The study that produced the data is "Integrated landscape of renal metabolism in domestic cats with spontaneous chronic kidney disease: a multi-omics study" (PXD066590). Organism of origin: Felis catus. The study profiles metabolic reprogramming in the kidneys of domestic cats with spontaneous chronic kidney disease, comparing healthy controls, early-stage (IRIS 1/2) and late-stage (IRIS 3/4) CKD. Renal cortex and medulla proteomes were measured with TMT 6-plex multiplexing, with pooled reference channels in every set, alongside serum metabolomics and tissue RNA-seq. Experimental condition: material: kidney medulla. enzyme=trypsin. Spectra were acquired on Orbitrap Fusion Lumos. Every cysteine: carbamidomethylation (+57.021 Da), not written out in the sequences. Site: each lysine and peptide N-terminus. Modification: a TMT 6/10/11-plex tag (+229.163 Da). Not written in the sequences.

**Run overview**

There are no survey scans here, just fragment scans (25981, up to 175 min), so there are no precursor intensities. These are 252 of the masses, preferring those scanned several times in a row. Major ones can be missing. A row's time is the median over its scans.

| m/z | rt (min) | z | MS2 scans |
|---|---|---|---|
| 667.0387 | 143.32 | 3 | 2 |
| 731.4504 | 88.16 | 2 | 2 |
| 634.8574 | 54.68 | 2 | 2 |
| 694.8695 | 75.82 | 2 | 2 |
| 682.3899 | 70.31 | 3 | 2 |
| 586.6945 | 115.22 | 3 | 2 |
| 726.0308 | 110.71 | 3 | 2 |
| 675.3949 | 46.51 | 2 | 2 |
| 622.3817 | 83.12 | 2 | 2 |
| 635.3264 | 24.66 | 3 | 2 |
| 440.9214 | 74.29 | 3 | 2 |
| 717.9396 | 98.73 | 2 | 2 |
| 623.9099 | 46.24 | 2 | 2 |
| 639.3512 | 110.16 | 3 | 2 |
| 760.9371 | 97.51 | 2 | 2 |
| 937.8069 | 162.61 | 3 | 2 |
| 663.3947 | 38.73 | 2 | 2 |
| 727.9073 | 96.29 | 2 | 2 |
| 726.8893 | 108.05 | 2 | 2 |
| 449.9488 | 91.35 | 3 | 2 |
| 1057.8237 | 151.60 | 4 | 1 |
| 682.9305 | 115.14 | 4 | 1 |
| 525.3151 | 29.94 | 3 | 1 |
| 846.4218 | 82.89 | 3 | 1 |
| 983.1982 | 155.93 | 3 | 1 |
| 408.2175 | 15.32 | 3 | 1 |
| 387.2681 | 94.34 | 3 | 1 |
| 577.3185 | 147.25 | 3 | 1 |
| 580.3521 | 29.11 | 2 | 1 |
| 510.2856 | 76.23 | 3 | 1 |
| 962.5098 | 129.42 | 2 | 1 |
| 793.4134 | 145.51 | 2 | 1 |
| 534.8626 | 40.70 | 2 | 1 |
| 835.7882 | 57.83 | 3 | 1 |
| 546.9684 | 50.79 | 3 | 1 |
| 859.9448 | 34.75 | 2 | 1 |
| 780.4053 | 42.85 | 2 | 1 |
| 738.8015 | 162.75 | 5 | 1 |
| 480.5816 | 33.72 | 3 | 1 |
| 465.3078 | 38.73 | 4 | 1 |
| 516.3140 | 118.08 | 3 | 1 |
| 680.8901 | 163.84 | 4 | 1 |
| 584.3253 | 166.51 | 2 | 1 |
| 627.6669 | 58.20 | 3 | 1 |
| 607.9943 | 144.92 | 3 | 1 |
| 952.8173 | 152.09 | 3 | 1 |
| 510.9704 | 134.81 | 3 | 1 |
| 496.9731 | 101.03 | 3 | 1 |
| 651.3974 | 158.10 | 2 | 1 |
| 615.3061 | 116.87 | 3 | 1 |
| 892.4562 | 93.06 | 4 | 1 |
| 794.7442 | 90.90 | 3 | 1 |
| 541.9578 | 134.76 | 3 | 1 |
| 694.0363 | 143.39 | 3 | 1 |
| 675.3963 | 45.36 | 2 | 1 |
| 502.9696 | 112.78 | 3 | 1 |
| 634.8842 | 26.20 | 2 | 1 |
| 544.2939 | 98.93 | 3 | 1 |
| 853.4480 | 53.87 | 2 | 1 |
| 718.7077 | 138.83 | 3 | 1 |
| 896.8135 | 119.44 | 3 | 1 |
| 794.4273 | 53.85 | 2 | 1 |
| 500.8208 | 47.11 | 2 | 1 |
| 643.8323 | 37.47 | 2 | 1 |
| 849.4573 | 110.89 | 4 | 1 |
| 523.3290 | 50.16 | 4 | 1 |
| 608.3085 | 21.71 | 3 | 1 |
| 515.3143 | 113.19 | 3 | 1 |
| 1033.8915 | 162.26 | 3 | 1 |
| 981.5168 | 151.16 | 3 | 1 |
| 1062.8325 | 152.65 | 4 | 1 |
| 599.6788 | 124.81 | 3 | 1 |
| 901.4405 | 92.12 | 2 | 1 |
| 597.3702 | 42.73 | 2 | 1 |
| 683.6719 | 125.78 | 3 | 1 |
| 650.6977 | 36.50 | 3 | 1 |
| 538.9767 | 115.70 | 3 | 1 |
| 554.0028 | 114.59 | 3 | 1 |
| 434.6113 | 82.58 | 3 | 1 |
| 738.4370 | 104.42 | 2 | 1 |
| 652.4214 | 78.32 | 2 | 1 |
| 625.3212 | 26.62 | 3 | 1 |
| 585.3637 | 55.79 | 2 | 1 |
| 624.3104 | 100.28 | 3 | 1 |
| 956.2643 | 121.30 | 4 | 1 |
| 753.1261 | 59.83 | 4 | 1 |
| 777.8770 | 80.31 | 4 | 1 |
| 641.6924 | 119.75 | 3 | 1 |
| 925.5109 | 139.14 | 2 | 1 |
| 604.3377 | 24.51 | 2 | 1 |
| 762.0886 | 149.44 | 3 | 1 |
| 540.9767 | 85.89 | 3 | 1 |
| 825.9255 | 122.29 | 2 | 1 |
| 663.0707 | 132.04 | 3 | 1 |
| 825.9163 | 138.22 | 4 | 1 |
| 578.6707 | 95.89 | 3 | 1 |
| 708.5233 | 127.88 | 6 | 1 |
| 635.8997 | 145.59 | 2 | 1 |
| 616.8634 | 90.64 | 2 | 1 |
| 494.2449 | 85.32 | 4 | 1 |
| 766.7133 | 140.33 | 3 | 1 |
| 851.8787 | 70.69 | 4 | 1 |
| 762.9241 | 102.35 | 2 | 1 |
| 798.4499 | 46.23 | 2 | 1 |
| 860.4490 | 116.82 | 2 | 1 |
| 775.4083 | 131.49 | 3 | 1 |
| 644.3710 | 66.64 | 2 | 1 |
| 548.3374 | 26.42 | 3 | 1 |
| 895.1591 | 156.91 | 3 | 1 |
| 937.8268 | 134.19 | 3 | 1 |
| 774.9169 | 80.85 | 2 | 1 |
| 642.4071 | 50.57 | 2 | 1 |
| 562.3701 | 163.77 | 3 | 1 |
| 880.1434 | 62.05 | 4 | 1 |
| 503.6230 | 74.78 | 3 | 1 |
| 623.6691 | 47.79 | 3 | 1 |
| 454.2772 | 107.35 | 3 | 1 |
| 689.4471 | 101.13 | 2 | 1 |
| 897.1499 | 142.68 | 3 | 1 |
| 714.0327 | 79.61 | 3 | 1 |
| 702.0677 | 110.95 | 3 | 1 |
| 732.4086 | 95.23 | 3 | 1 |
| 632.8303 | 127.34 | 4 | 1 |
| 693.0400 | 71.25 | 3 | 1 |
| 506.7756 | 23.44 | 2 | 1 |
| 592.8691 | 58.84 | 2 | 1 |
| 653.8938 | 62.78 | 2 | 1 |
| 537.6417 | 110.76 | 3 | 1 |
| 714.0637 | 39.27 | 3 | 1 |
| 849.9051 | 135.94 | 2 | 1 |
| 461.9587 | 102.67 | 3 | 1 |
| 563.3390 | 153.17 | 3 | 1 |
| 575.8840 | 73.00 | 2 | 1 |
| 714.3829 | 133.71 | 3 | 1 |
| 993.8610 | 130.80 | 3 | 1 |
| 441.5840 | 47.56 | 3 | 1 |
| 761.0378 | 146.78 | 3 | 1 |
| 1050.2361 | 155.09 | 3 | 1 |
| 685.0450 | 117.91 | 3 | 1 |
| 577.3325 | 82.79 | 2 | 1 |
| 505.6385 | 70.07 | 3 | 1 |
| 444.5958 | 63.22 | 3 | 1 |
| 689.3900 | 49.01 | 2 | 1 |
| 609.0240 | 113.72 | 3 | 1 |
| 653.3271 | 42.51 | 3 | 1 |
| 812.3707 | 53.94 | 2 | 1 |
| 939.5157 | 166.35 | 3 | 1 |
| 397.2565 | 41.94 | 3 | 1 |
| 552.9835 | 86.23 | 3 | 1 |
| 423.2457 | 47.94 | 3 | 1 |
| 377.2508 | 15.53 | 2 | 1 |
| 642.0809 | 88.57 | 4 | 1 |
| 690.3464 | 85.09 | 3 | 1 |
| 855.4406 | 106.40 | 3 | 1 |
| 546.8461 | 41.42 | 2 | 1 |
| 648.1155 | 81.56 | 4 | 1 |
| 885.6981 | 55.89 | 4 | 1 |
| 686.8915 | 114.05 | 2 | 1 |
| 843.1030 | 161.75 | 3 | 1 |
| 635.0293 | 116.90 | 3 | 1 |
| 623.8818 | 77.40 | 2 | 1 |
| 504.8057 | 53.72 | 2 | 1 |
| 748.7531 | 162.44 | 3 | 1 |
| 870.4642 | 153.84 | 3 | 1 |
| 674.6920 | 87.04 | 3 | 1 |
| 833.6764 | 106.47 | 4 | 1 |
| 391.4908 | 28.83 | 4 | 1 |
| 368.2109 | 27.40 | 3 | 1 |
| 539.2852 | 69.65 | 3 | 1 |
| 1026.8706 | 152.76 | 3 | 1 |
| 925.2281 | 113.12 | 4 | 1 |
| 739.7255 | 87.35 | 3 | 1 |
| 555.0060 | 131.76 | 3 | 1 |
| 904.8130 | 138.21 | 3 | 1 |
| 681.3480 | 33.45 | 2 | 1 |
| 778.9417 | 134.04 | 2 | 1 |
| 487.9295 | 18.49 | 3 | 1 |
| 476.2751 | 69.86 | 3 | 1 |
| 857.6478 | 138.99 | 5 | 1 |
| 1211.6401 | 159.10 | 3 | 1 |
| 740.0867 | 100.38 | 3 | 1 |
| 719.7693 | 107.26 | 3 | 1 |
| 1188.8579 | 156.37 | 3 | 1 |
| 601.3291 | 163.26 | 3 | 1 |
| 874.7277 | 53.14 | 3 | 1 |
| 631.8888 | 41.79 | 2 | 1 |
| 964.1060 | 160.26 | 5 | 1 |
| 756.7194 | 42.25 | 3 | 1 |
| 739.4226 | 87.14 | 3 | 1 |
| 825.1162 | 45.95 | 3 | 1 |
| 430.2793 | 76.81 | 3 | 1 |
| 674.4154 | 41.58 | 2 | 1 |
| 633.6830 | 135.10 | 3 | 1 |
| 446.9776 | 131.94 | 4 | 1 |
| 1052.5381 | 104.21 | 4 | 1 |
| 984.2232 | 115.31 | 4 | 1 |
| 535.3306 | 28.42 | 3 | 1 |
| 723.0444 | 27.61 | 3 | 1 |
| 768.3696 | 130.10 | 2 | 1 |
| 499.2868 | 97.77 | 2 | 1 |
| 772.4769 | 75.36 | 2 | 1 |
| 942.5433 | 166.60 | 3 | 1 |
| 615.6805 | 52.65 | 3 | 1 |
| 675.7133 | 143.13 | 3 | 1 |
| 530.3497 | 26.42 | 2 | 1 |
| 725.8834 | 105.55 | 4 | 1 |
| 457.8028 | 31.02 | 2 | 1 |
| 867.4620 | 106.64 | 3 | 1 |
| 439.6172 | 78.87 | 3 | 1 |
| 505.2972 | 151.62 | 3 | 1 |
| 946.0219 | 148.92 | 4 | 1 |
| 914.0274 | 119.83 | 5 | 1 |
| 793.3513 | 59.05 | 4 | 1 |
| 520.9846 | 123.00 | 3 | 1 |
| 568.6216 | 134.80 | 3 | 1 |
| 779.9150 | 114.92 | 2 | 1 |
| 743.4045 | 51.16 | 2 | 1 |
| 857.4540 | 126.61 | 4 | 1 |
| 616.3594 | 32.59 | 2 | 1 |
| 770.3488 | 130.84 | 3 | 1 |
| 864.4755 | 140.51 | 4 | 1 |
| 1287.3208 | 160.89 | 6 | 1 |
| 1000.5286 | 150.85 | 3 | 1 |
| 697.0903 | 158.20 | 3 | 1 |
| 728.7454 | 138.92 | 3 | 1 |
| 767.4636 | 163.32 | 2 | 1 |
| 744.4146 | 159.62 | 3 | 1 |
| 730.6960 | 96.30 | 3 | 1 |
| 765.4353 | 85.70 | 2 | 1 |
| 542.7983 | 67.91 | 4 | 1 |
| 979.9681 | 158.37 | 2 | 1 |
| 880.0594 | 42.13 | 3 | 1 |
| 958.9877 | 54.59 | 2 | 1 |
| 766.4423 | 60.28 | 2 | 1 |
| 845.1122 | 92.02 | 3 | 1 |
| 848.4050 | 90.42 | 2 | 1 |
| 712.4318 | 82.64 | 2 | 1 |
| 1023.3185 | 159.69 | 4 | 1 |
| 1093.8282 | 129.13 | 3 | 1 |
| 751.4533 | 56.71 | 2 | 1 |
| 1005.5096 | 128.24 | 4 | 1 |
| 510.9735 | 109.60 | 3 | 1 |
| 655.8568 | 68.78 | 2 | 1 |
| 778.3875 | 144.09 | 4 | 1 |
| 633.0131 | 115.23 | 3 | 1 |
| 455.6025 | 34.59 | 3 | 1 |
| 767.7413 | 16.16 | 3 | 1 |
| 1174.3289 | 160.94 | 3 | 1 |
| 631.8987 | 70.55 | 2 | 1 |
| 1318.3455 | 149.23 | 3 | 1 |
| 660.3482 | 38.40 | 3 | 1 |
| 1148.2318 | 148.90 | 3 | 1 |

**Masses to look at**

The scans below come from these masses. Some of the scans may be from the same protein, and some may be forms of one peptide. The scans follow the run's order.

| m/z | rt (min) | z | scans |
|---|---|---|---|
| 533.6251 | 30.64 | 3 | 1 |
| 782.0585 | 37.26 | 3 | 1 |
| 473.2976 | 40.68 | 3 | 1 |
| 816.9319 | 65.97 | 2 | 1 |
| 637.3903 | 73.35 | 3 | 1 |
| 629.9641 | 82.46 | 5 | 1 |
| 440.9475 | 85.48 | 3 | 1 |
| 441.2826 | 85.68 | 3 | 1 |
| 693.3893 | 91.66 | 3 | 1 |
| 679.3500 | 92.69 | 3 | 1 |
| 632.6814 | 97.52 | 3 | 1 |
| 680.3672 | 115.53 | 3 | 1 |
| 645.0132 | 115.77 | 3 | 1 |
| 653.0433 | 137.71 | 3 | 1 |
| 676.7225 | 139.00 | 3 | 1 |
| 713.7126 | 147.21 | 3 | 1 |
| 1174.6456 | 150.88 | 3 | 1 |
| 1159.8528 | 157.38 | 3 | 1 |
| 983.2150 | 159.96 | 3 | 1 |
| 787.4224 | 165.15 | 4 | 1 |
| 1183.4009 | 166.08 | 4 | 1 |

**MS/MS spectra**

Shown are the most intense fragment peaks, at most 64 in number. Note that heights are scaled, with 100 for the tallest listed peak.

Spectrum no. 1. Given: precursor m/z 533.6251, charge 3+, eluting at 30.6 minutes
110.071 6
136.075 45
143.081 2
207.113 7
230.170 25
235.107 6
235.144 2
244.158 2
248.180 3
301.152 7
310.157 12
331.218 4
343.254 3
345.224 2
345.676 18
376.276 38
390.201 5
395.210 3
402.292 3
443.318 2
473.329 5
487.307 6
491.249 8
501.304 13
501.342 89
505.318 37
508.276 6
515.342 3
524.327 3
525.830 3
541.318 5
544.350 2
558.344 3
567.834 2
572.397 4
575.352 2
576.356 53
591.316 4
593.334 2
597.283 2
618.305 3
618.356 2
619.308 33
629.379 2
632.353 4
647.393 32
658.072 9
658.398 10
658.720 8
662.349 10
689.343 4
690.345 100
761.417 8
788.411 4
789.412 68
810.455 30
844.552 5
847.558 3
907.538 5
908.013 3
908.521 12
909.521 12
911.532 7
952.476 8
Candidates, best first: {"CTQAVYAAEK": "99%"}
Protein: Cysteine and glycine-rich protein 1 (CSRP1, A0ABI7W8H2)
Identified fragments:
m/z 136.08: imm. Y
m/z 143.08: int. AA
m/z 207.11: int. YA-CO
m/z 230.17: cleaved tag
m/z 235.11: int. YA
m/z 244.16: y2-H2O(2+)
m/z 301.15: int. TQA
m/z 376.28: y1
m/z 390.20: b1
m/z 487.31: y2-H2O
m/z 491.25: b2
m/z 505.32: y2
m/z 558.34: y3-H2O
m/z 576.36: y3
m/z 591.32: a3
m/z 619.31: b3
m/z 629.38: y4-H2O
m/z 647.39: y4
m/z 662.35: a4
m/z 690.35: b4
m/z 761.42: a5
m/z 789.41: b5
m/z 810.46: y5
m/z 909.52: y6
m/z 952.48: b6

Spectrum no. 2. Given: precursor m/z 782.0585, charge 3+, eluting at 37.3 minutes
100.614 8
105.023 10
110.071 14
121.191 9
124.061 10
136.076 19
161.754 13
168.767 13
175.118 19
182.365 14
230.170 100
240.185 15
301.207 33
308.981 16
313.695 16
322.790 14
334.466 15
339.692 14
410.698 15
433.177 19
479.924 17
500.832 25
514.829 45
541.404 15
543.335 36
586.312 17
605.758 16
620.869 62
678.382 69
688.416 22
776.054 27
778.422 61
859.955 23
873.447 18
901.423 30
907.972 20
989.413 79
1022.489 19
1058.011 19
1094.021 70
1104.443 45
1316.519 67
Candidates, best first: {"ALEQKPDDAEYYCQR": "99%"}
Protein: SGT1 homolog, MIS12 kinetochore complex assembly cochaperone (SUGT1, A0ABI7YR46)
Identified fragments:
m/z 136.08: imm. Y
m/z 175.12: y1
m/z 230.17: cleaved tag
m/z 301.21: b1
m/z 514.83: b5(2+)
m/z 543.34: b3
m/z 620.87: b7(2+)
m/z 678.38: b8(2+)
m/z 776.05: p-H2O(3+)
m/z 778.42: b10(2+)
m/z 859.96: b11(2+)
m/z 901.42: y12(2+)
m/z 989.41: y7
m/z 1022.49: y14(2+)
m/z 1104.44: y8
m/z 1316.52: y10

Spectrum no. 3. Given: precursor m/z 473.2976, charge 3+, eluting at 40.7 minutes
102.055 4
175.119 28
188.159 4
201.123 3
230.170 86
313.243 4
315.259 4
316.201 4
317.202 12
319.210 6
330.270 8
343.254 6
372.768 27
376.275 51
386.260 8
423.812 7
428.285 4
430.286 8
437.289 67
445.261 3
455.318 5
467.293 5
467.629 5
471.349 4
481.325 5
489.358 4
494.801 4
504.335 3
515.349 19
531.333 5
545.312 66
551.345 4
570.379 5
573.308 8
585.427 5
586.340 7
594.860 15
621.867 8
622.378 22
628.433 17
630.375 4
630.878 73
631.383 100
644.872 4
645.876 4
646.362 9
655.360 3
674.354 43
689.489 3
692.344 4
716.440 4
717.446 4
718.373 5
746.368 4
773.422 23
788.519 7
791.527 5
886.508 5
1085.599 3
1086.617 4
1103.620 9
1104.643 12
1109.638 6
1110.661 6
Candidates, best first: {"SLDEVIKR": "99%"}
Protein: Aldehyde dehydrogenase domain-containing protein (ALDH1A1, A0ABI7Y9T4)
Identified fragments:
m/z 102.06: imm. E
m/z 175.12: y1
m/z 230.17: cleaved tag
m/z 317.20: b1
m/z 372.77: y4(2+)
m/z 428.29: y5-H2O(2+)
m/z 430.29: b2
m/z 437.29: y5(2+)
m/z 467.29: p-H2O(3+)
m/z 467.63: p-H2O(3+)+i
m/z 494.80: y6(2+)
m/z 515.35: y2-NH3
m/z 545.31: b3
m/z 551.35: y7(2+)
m/z 628.43: y3-NH3
m/z 646.36: a4
m/z 674.35: b4
m/z 773.42: b5
m/z 886.51: b6

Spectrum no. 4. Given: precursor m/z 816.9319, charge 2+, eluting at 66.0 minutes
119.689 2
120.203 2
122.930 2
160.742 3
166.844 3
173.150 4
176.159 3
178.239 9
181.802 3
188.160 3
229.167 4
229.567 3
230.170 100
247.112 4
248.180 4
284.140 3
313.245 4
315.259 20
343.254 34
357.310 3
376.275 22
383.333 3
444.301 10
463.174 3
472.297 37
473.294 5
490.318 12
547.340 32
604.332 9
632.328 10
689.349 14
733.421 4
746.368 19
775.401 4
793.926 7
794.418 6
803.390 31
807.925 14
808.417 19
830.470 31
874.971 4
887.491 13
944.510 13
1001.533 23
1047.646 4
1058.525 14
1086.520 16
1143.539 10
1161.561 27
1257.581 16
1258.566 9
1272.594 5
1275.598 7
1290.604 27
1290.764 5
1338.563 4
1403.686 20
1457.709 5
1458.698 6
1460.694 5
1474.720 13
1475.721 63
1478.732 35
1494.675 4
Candidates, best first: {"LECGGGPWGNK": "99%"}
Protein: Aldehyde dehydrogenase domain-containing protein (ALDH1A1, A0ABI7Y9T4)
Identified fragments:
m/z 230.17: cleaved tag
m/z 284.14: int. PW
m/z 315.26: a1
m/z 343.25: b1
m/z 376.28: y1
m/z 444.30: a2
m/z 472.30: b2
m/z 473.29: y2-NH3
m/z 490.32: y2
m/z 547.34: y3
m/z 604.33: a3
m/z 632.33: b3
m/z 689.35: b4
m/z 733.42: y4
m/z 746.37: b5
m/z 775.40: a6
m/z 803.39: b6
m/z 807.93: p-H2O(2+)
m/z 808.42: p-NH3(2+)
m/z 830.47: y5
m/z 887.49: y6
m/z 944.51: y7
m/z 1001.53: y8
m/z 1058.53: a8
m/z 1086.52: b8
m/z 1143.54: b9
m/z 1161.56: y9
m/z 1257.58: b10
m/z 1272.59: y10-H2O
m/z 1290.60: y10

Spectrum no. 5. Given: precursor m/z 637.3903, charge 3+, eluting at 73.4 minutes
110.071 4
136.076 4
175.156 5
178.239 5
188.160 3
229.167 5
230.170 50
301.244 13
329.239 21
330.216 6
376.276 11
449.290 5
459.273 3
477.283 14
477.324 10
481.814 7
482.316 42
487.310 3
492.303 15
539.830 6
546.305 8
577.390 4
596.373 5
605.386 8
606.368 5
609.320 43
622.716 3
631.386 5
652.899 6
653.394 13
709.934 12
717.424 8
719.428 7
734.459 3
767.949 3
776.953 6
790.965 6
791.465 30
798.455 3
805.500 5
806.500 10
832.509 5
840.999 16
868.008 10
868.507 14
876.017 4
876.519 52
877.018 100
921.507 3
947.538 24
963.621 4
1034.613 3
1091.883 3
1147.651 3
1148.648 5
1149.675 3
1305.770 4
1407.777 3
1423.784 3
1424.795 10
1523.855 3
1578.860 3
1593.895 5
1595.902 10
Candidates, best first: {"VYINLDKETK": "99%"}
Protein: NADH dehydrogenase [ubiquinone] iron-sulfur protein 6, mitochondrial (NDUFS6, A0ABI7VNU6)
Identified fragments:
m/z 136.08: imm. Y
m/z 230.17: cleaved tag
m/z 301.24: a1
m/z 329.24: b1
m/z 376.28: y1
m/z 477.32: y2
m/z 482.32: y4(2+)
m/z 492.30: b2
m/z 539.83: y5(2+)
m/z 577.39: a3
m/z 596.37: y6(2+)
m/z 605.39: b3
m/z 606.37: y3
m/z 631.39: p-H2O(3+)
m/z 652.90: b7(2+)
m/z 653.39: y7(2+)
m/z 709.93: y8(2+)
m/z 717.42: b8(2+)
m/z 719.43: b4
m/z 767.95: b9(2+)
m/z 791.47: y9(2+)
m/z 832.51: b5
m/z 947.54: b6
m/z 963.62: y4
m/z 1305.77: y7

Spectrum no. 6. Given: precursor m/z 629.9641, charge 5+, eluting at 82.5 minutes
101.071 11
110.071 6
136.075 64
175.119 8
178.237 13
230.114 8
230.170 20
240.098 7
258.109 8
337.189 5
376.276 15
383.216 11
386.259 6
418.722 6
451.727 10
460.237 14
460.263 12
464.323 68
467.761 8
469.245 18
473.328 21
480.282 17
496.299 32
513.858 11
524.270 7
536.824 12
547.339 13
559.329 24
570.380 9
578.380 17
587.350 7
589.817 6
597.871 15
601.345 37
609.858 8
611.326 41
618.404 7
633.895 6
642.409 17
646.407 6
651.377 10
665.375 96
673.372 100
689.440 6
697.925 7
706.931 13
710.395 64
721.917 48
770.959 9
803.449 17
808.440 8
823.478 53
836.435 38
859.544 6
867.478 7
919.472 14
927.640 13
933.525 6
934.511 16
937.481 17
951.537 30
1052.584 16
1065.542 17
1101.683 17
Candidates, best first: {"KNEELEQLYQEQEVPKPK": "99%"}
Protein: pyridoxal 5'-phosphate synthase (PNPO, A0ABI8AJ43)
Identified fragments:
m/z 101.07: imm. Q
m/z 136.08: imm. Y
m/z 230.17: cleaved tag
m/z 376.28: y1
m/z 464.32: y4(2+)
m/z 473.33: y2
m/z 480.28: b4(2+)
m/z 513.86: y5(2+)
m/z 536.82: b5(2+)
m/z 578.38: y6(2+)
m/z 601.35: b6(2+)
m/z 633.90: y7-NH3(2+)
m/z 642.41: y7(2+)
m/z 665.38: b7(2+)
m/z 697.93: y8-H2O(2+)
m/z 706.93: y8(2+)
m/z 721.92: b8(2+)
m/z 770.96: y9(2+)
m/z 803.45: b9(2+)
m/z 867.48: b10(2+)
m/z 927.64: y4
Probably mixed in: TEVNYTQLVDLHAR/3 at m/z 630.01, with y1 175.12, y3 383.22, b2 460.26, y4 496.30, b3 559.33, y5 611.33, b4 673.37, y6 710.40, y7 823.48, b5 836.44, b6 937.48, y8 951.54, y9 1052.58, b7 1065.54

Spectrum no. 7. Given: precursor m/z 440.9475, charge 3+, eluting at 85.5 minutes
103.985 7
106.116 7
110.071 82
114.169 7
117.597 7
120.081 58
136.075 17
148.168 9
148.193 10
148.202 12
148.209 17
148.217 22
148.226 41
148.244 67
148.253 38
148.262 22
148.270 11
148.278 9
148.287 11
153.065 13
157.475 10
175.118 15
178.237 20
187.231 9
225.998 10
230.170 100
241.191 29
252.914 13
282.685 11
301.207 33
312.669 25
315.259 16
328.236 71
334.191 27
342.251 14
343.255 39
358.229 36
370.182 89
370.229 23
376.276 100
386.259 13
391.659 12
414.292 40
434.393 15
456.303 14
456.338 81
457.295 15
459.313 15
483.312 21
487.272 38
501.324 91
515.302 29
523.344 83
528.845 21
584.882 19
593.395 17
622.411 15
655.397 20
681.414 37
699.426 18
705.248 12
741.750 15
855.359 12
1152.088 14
Candidates, best first: {"ALSPTVFK": "99%"}
Protein: Serpin domain-containing protein (SERPING1, A0ABI7Y7Z6)
Identified fragments:
m/z 120.08: imm. F
m/z 230.17: cleaved tag
m/z 301.21: b1
m/z 376.28: y1
m/z 414.29: b2
m/z 483.31: b3-H2O
m/z 501.32: b3
m/z 523.34: y2
m/z 622.41: y3
m/z 681.41: b5-H2O
m/z 699.43: b5

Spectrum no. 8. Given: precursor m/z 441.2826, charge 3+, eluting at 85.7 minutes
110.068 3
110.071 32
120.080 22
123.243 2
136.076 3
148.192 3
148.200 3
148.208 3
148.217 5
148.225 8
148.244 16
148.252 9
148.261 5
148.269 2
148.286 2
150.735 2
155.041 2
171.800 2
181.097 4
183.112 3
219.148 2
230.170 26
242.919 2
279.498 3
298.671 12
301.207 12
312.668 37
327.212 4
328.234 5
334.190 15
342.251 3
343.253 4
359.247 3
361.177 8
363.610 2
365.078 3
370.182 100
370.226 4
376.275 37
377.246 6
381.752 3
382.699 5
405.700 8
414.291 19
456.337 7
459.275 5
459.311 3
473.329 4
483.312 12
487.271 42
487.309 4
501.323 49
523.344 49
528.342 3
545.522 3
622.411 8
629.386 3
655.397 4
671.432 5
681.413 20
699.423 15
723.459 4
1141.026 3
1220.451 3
Candidates, best first: {"ALSPTVFK isolated at M+1": "99%"}
Protein: Serpin domain-containing protein (SERPING1, A0ABI7Y7Z6)
Identified fragments:
m/z 120.08: imm. F
m/z 230.17: cleaved tag
m/z 301.21: b1
m/z 359.25: y1-NH3
m/z 376.28: y1
m/z 414.29: b2
m/z 473.33: a3
m/z 483.31: b3-H2O
m/z 501.32: b3
m/z 523.34: y2
m/z 622.41: y3
m/z 671.43: a5
m/z 681.41: b5-H2O
m/z 699.42: b5
m/z 723.46: y4

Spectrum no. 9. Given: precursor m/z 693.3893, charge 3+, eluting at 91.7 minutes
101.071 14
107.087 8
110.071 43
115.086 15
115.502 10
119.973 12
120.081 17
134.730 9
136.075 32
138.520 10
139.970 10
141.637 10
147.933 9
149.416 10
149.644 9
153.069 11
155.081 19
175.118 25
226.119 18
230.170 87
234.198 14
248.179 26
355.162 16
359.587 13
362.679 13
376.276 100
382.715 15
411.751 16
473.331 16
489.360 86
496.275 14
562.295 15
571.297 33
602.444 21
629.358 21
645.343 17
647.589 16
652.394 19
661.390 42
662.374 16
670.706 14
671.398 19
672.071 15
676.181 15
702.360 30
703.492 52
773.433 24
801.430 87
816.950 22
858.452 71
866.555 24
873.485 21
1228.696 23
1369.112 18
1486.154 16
Candidates, best first: {"QTGEGVGPQEYTLIK": "99%"}
Protein: leucine--tRNA ligase (LARS1, A0ABI7Y1U2)
Identified fragments:
m/z 101.07: imm. Q
m/z 136.08: imm. Y
m/z 155.08: int. GP
m/z 226.12: int. PQ
m/z 230.17: cleaved tag
m/z 355.16: int. PQE
m/z 376.28: y1
m/z 489.36: y2
m/z 602.44: y3
m/z 645.34: b4
m/z 702.36: b5
m/z 703.49: y4
m/z 773.43: a6
m/z 801.43: b6
m/z 858.45: b7
m/z 866.56: y5

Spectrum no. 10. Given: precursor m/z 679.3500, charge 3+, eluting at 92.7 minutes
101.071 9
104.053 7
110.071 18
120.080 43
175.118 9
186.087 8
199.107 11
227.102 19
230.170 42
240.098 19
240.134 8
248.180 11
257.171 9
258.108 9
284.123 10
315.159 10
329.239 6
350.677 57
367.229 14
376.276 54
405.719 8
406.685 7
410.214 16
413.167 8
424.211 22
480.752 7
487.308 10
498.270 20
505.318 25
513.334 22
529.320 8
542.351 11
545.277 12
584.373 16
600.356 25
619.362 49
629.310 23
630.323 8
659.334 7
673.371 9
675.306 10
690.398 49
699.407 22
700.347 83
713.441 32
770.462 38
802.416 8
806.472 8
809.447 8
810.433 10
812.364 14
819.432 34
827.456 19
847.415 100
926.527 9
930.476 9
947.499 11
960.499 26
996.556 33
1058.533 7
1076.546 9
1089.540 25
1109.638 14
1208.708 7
Candidates, best first: {"HMMAFIEQEANEK": "99%"}
Protein: ATPase H+ transporting V1 subunit E1 (ATP6V1E1, A0ABI7Z0R8)
Identified fragments:
m/z 101.07: imm. Q
m/z 104.05: imm. M
m/z 110.07: imm. H
m/z 120.08: imm. F
m/z 186.09: int. AN
m/z 230.17: cleaved tag
m/z 240.10: int. EQ-H2O
m/z 258.11: int. EQ
m/z 315.16: b3(2+)
m/z 350.68: b4(2+)
m/z 367.23: b1
m/z 376.28: y1
m/z 424.21: b5(2+)
m/z 480.75: b6(2+)
m/z 487.31: y2-H2O
m/z 498.27: b2
m/z 505.32: y2
m/z 545.28: b7(2+)
m/z 619.36: y3
m/z 629.31: b3
m/z 673.37: y4-NH3
m/z 690.40: y4
m/z 700.35: b4
m/z 802.42: y5-NH3
m/z 847.42: b5
m/z 930.48: y6-NH3
m/z 947.50: y6
m/z 960.50: b6
m/z 1058.53: y7-H2O
m/z 1076.55: y7
m/z 1089.54: b7

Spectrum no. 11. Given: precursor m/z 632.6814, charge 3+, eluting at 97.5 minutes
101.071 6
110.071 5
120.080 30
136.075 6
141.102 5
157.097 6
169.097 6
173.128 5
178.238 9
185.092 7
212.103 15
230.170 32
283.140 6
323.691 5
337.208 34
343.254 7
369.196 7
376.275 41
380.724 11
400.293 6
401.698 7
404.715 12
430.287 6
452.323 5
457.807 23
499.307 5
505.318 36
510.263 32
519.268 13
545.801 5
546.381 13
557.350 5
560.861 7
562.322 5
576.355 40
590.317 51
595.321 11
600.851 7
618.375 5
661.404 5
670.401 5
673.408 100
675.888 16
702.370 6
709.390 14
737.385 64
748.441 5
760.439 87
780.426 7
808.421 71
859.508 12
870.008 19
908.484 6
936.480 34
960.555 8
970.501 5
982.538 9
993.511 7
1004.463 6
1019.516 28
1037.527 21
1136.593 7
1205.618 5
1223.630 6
Candidates, best first: {"LSCFAQTVSPAEK": "99%"}
Protein: Fascin (FSCN1, A0ABI7WIB9)
Identified fragments:
m/z 101.07: imm. Q
m/z 120.08: imm. F
m/z 141.10: int. PA-CO
m/z 157.10: int. SP-CO
m/z 169.10: int. PA
m/z 185.09: int. SP
m/z 230.17: cleaved tag
m/z 337.21: y4(2+)
m/z 343.25: b1
m/z 376.28: y1
m/z 380.72: y5(2+)
m/z 430.29: b2
m/z 505.32: y2
m/z 562.32: a3
m/z 576.36: y3
m/z 590.32: b3
m/z 673.41: y4
m/z 709.39: a4
m/z 737.39: b4
m/z 760.44: y5
m/z 780.43: a5
m/z 808.42: b5
m/z 859.51: y6
m/z 908.48: a6
m/z 936.48: b6
m/z 960.56: y7
m/z 1019.52: b7-H2O
m/z 1037.53: b7
m/z 1136.59: b8
m/z 1205.62: b9-H2O
m/z 1223.63: b9

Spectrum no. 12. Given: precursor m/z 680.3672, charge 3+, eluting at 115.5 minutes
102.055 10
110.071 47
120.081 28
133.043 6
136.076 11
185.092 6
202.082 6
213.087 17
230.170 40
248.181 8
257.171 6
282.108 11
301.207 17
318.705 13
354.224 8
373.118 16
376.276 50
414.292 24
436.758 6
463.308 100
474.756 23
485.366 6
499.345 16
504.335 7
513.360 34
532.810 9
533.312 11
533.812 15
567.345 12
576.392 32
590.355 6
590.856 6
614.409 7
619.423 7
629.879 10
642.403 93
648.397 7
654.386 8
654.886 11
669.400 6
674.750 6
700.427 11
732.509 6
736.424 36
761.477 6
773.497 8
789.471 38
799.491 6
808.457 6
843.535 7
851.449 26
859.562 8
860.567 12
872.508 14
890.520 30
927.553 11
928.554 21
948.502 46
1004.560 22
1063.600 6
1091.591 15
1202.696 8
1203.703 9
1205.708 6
Candidates, best first: {"ALVEFTNSPDCLSK": "99%"}
Protein: Importin N-terminal domain-containing protein (XPO7, A0ABI7ZA60)
Identified fragments:
m/z 102.06: imm. E
m/z 120.08: imm. F
m/z 133.04: imm. C(cam)
m/z 185.09: int. SP
m/z 202.08: int. NS
m/z 213.09: int. PD
m/z 230.17: cleaved tag
m/z 301.21: b1
m/z 373.12: int. PDC
m/z 376.28: y1
m/z 414.29: b2
m/z 463.31: y2
m/z 474.76: y6(2+)
m/z 485.37: a3
m/z 513.36: b3
m/z 576.39: y3
m/z 614.41: a4
m/z 642.40: b4
m/z 736.42: y4
m/z 761.48: a5
m/z 789.47: b5
m/z 851.45: y5
m/z 872.51: b6-H2O
m/z 890.52: b6
m/z 948.50: y6
m/z 1004.56: b7
m/z 1063.60: a8
m/z 1091.59: b8

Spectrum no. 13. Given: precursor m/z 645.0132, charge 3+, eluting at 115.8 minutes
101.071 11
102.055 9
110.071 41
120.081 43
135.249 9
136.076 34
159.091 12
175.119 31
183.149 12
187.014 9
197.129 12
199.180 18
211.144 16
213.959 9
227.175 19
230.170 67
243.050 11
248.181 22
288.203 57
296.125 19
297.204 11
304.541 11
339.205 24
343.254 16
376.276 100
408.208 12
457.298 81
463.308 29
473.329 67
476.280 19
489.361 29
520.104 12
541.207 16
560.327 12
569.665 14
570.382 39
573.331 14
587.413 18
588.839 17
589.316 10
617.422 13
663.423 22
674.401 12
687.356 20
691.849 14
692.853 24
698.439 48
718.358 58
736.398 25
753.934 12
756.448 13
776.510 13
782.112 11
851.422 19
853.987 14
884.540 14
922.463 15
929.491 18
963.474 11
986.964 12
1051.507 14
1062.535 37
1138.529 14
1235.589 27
Candidates, best first: {"LNIQPSEADYAVDIR": "99%"}
Protein: UDP-glucose glycoprotein glucosyltransferase 1 (UGGT1, A0ABI7YAP5)
Identified fragments:
m/z 101.07: imm. Q
m/z 102.06: imm. E
m/z 136.08: imm. Y
m/z 175.12: y1
m/z 230.17: cleaved tag
m/z 288.20: y2
m/z 339.21: int. IQP
m/z 343.25: b1
m/z 457.30: b2
m/z 570.38: b3
m/z 573.33: y5
m/z 698.44: b4
m/z 736.40: y6
m/z 851.42: y7
m/z 922.46: y8
m/z 1051.51: y9
m/z 1138.53: y10
m/z 1235.59: y11

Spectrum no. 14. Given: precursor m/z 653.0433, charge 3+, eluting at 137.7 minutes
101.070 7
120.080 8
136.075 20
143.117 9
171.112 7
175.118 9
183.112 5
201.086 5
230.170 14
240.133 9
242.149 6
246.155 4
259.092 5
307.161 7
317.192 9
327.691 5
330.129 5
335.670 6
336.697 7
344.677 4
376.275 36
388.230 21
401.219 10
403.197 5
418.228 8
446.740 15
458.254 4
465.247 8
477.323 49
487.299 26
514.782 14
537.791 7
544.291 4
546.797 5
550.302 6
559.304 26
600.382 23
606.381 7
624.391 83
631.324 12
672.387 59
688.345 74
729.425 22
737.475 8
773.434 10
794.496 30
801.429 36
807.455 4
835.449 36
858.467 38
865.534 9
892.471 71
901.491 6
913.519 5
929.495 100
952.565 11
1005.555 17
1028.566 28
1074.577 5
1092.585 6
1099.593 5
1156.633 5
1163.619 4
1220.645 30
Candidates, best first: {"NNTLYGLSAGIFTK": "99%"}
Protein: Aldehyde dehydrogenase domain-containing protein (ALDH1A1, A0ABI7Y9T4)
Identified fragments:
m/z 120.08: imm. F
m/z 136.08: imm. Y
m/z 143.12: int. GL-CO
m/z 171.11: int. GL
m/z 230.17: cleaved tag
m/z 242.15: int. AGI
m/z 376.28: y1
m/z 458.25: b2
m/z 477.32: y2
m/z 559.30: b3
m/z 606.38: y3-H2O
m/z 624.39: y3
m/z 672.39: b4
m/z 737.48: y4
m/z 794.50: y5
m/z 807.46: y13(2+)
m/z 835.45: b5
m/z 865.53: y6
m/z 892.47: b6
m/z 952.57: y7
m/z 1005.56: b7
m/z 1074.58: b8-H2O
m/z 1092.59: b8
m/z 1163.62: b9
m/z 1220.65: b10

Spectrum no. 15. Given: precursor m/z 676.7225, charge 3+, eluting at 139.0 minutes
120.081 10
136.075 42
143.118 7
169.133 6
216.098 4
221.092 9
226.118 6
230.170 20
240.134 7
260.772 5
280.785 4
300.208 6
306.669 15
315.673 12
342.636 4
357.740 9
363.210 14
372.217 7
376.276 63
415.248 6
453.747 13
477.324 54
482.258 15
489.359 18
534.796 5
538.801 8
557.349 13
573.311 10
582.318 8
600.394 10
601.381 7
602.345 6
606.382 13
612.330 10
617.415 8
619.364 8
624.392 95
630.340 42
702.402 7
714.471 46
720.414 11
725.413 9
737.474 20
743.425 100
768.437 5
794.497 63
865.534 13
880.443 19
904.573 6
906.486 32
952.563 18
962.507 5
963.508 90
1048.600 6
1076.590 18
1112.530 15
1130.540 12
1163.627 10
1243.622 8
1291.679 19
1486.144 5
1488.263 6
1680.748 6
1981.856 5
Compared with scan 14, this peptide measures about 71.04 Da heavier. Recurring here: that scan's y1, y2, y3, y4, y5, y6 and y7. Shifted by that mass: that scan's b3 to 630.34 (b4 here), b4 to 743.43 (b5 here), b5 to 906.49 (b6 here), b6 to 963.51 (b7 here), b7 to 1076.59 (b8 here).
Candidates, best first: {"ANNTLYGLSAGIFTK": "99%"}
Protein: Aldehyde dehydrogenase domain-containing protein (ALDH1A1, A0ABI7Y9T4)
Identified fragments:
m/z 120.08: imm. F
m/z 136.08: imm. Y
m/z 216.10: int. NT
m/z 221.09: int. YG
m/z 230.17: cleaved tag
m/z 376.28: y1
m/z 415.25: b2
m/z 477.32: y2
m/z 602.35: a4
m/z 606.38: y3-H2O
m/z 612.33: b4-H2O
m/z 624.39: y3
m/z 630.34: b4
m/z 725.41: b5-H2O
m/z 737.47: y4
m/z 743.43: b5
m/z 794.50: y5
m/z 865.53: y6
m/z 906.49: b6
m/z 952.56: y7
m/z 963.51: b7
m/z 1048.60: a8
m/z 1076.59: b8
m/z 1163.63: b9
m/z 1291.68: b11
Probably mixed in: FELTCYSLAPQIK/3 at m/z 676.71, with y2 489.36, y3 617.42, b3 619.36, y4 714.47, b4 720.41, b5 880.44, b7 1130.54, b8 1243.62

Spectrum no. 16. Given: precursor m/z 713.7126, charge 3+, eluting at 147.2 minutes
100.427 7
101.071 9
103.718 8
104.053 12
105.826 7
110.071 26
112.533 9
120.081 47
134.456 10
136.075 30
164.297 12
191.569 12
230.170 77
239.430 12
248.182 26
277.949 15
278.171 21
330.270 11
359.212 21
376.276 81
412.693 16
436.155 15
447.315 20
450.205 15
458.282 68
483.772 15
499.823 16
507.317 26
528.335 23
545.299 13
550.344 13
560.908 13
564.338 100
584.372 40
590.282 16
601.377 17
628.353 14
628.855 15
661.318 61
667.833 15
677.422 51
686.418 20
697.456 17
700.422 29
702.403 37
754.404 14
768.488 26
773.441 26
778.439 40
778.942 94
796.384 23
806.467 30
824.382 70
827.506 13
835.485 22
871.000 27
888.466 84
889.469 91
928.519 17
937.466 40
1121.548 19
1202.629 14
Candidates, best first: {"EVPFADLSNMEIGMK": "99%"}
Protein: Scaffold protein ILK (ILK, A0ABI7Z7G9)
Identified fragments:
m/z 104.05: imm. M
m/z 120.08: imm. F
m/z 230.17: cleaved tag
m/z 359.21: b1
m/z 376.28: y1
m/z 458.28: b2
m/z 507.32: y2
m/z 564.34: y3
m/z 677.42: y4
m/z 702.40: b4
m/z 773.44: b5
m/z 806.47: y5
m/z 888.47: b6
m/z 889.47: b6+i
m/z 1121.55: y8-NH3
m/z 1202.63: b9

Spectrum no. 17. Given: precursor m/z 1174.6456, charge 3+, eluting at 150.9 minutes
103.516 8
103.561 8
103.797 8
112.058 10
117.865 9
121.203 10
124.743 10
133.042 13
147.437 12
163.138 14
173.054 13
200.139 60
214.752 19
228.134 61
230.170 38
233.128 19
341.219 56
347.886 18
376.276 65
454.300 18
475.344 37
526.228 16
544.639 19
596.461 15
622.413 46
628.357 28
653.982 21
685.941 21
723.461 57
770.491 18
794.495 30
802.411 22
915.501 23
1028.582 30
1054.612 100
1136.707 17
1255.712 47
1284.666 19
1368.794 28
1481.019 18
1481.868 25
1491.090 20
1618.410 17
Candidates, best first: no reliable match

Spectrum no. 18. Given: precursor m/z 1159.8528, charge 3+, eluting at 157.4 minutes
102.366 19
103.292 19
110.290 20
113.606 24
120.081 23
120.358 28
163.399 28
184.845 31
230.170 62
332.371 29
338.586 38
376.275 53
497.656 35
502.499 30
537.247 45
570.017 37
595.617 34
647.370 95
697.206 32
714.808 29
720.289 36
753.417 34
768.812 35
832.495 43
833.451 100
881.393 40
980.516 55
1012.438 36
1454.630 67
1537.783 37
Candidates, best first: {"QFAAWFEEAVECPDIGEANAMCLATCTR isolated at M+1": "55%", "QFAAWFEEAVECPDIGEAN(deam)AMCLATCTR": "30%"}
Deamidation and a 13C precursor both add about 1 Da.
Protein: pyridoxal 5'-phosphate synthase (PNPO, A0ABI8AJ43)
Identified fragments, assuming the first:
m/z 120.08: imm. F
m/z 230.17: cleaved tag
m/z 537.25: y4
m/z 647.37: b4
m/z 833.45: b5
m/z 881.39: y7
m/z 980.52: b6
m/z 1012.44: y8
m/z 1454.63: y13
m/z 1537.78: b11

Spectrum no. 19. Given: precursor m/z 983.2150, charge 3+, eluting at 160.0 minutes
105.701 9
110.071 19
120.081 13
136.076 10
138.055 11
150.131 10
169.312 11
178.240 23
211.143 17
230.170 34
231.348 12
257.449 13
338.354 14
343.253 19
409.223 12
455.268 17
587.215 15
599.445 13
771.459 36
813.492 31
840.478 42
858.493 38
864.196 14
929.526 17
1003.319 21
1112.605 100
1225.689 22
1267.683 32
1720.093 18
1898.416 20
Candidates, best first: {"LWLESPPGSAPPIFLPSDGQALVLGR isolated at M+1": "90%"}
Protein: PNK FHA domain-containing protein (PNKP, A0ABI7Z854)
Identified fragments:
m/z 120.08: imm. F
m/z 211.14: int. PI
m/z 230.17: cleaved tag
m/z 343.25: b1
m/z 455.27: int. PPIF
m/z 771.46: b4
m/z 813.49: y8
m/z 840.48: y16(2+)
m/z 858.49: b5
m/z 1112.61: y11
m/z 1225.69: y12
m/z 1267.68: b10

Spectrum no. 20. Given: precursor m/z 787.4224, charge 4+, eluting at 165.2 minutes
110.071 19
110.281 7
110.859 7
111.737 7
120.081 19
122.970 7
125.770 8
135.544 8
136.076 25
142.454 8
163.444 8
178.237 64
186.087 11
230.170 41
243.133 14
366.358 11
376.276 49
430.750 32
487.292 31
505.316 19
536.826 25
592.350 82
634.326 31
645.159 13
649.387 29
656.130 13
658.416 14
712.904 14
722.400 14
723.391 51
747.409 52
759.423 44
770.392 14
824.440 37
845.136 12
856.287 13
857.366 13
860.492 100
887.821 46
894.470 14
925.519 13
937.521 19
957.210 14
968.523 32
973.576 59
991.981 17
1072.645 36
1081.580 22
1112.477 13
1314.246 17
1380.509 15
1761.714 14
Candidates, best first: {"TTSDLLLVMSNLYSLNAGSLTMSEK": "99%"}
Protein: UTP--glucose-1-phosphate uridylyltransferase (UGP2, A0ABI7VS35)
Identified fragments:
m/z 136.08: imm. Y
m/z 186.09: int. NA
m/z 230.17: cleaved tag
m/z 376.28: y1
m/z 505.32: y2
m/z 592.35: y3
m/z 634.33: b4
m/z 723.39: y4
m/z 747.41: b5
m/z 824.44: y5
m/z 860.49: b6
m/z 937.52: y6
m/z 973.58: b7
m/z 1072.65: b8
m/z 1081.58: y8

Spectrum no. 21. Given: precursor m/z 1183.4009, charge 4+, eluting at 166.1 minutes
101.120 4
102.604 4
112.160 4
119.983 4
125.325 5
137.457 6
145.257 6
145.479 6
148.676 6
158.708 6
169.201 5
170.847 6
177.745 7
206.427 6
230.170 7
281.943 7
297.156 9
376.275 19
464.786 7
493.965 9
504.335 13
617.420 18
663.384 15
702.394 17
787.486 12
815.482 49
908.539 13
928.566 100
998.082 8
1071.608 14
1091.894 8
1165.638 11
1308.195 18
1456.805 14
Candidates, best first: {"GSSLAGLLPAQTSLEYALLDAVTQEEKDSLVYQYLQK isolated at M+1": "90%"}
Protein: Thioredoxin domain-containing protein (NHLRC2, A0ABI7W2P1)
Identified fragments:
m/z 230.17: cleaved tag
m/z 297.16: int. PAQ
m/z 376.28: y1
m/z 504.34: y2
m/z 617.42: y3
m/z 702.39: b6
m/z 787.49: a7
m/z 815.48: b7
m/z 908.54: y5
m/z 928.57: b8
m/z 1071.61: y6
m/z 1165.64: y15(2+)
m/z 1308.20: y18(2+)
m/z 1456.81: y21(2+)

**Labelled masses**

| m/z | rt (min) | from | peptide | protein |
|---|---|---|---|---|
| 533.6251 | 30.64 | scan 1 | CTQAVYAAEK | CSRP1 |
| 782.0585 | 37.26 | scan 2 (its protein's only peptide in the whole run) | ALEQKPDDAEYYCQR | SUGT1 (rests on one peptide) |
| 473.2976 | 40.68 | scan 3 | SLDEVIKR | ALDH1A1 |
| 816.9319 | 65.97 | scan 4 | LECGGGPWGNK | ALDH1A1 |
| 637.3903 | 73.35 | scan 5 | VYINLDKETK | NDUFS6 |
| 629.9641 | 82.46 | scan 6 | KNEELEQLYQEQEVPKPK | PNPO |
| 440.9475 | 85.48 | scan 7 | ALSPTVFK | SERPING1 |
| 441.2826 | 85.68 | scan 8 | ALSPTVFK isolated at M+1 | SERPING1 |
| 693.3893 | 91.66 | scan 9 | QTGEGVGPQEYTLIK | LARS1 |
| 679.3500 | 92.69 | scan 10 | HMMAFIEQEANEK | ATP6V1E1 |
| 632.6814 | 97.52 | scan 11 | LSCFAQTVSPAEK | FSCN1 |
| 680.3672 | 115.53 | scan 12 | ALVEFTNSPDCLSK | XPO7 |
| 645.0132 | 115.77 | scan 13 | LNIQPSEADYAVDIR | UGGT1 |
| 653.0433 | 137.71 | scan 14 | NNTLYGLSAGIFTK | ALDH1A1 |
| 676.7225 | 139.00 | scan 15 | ANNTLYGLSAGIFTK | ALDH1A1 |
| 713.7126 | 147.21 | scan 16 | EVPFADLSNMEIGMK | ILK |
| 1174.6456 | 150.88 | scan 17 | unknown | - |
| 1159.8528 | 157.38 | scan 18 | QFAAWFEEAVECPDIGEANAMCLATCTR isolated at M+1 (uncertain) | PNPO |
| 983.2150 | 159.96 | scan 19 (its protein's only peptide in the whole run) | LWLESPPGSAPPIFLPSDGQALVLGR isolated at M+1 | PNKP (rests on one peptide) |
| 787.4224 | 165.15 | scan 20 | TTSDLLLVMSNLYSLNAGSLTMSEK | UGP2 |
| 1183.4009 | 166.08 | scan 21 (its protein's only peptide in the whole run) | GSSLAGLLPAQTSLEYALLDAVTQEEKDSLVYQYLQK isolated at M+1 | NHLRC2 (rests on one peptide) |

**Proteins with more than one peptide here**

- Scans 3, 4, 14 and 15: 4 peptides of Aldehyde dehydrogenase domain-containing protein (ALDH1A1, A0ABI7Y9T4). These scans cover residues 368-378 and 413-435 of its 501 residues.
- Scans 6 and 18: 2 peptides of pyridoxal 5'-phosphate synthase (PNPO, A0ABI8AJ43). These scans cover residues 60-87 and 186-203 of its 260 residues.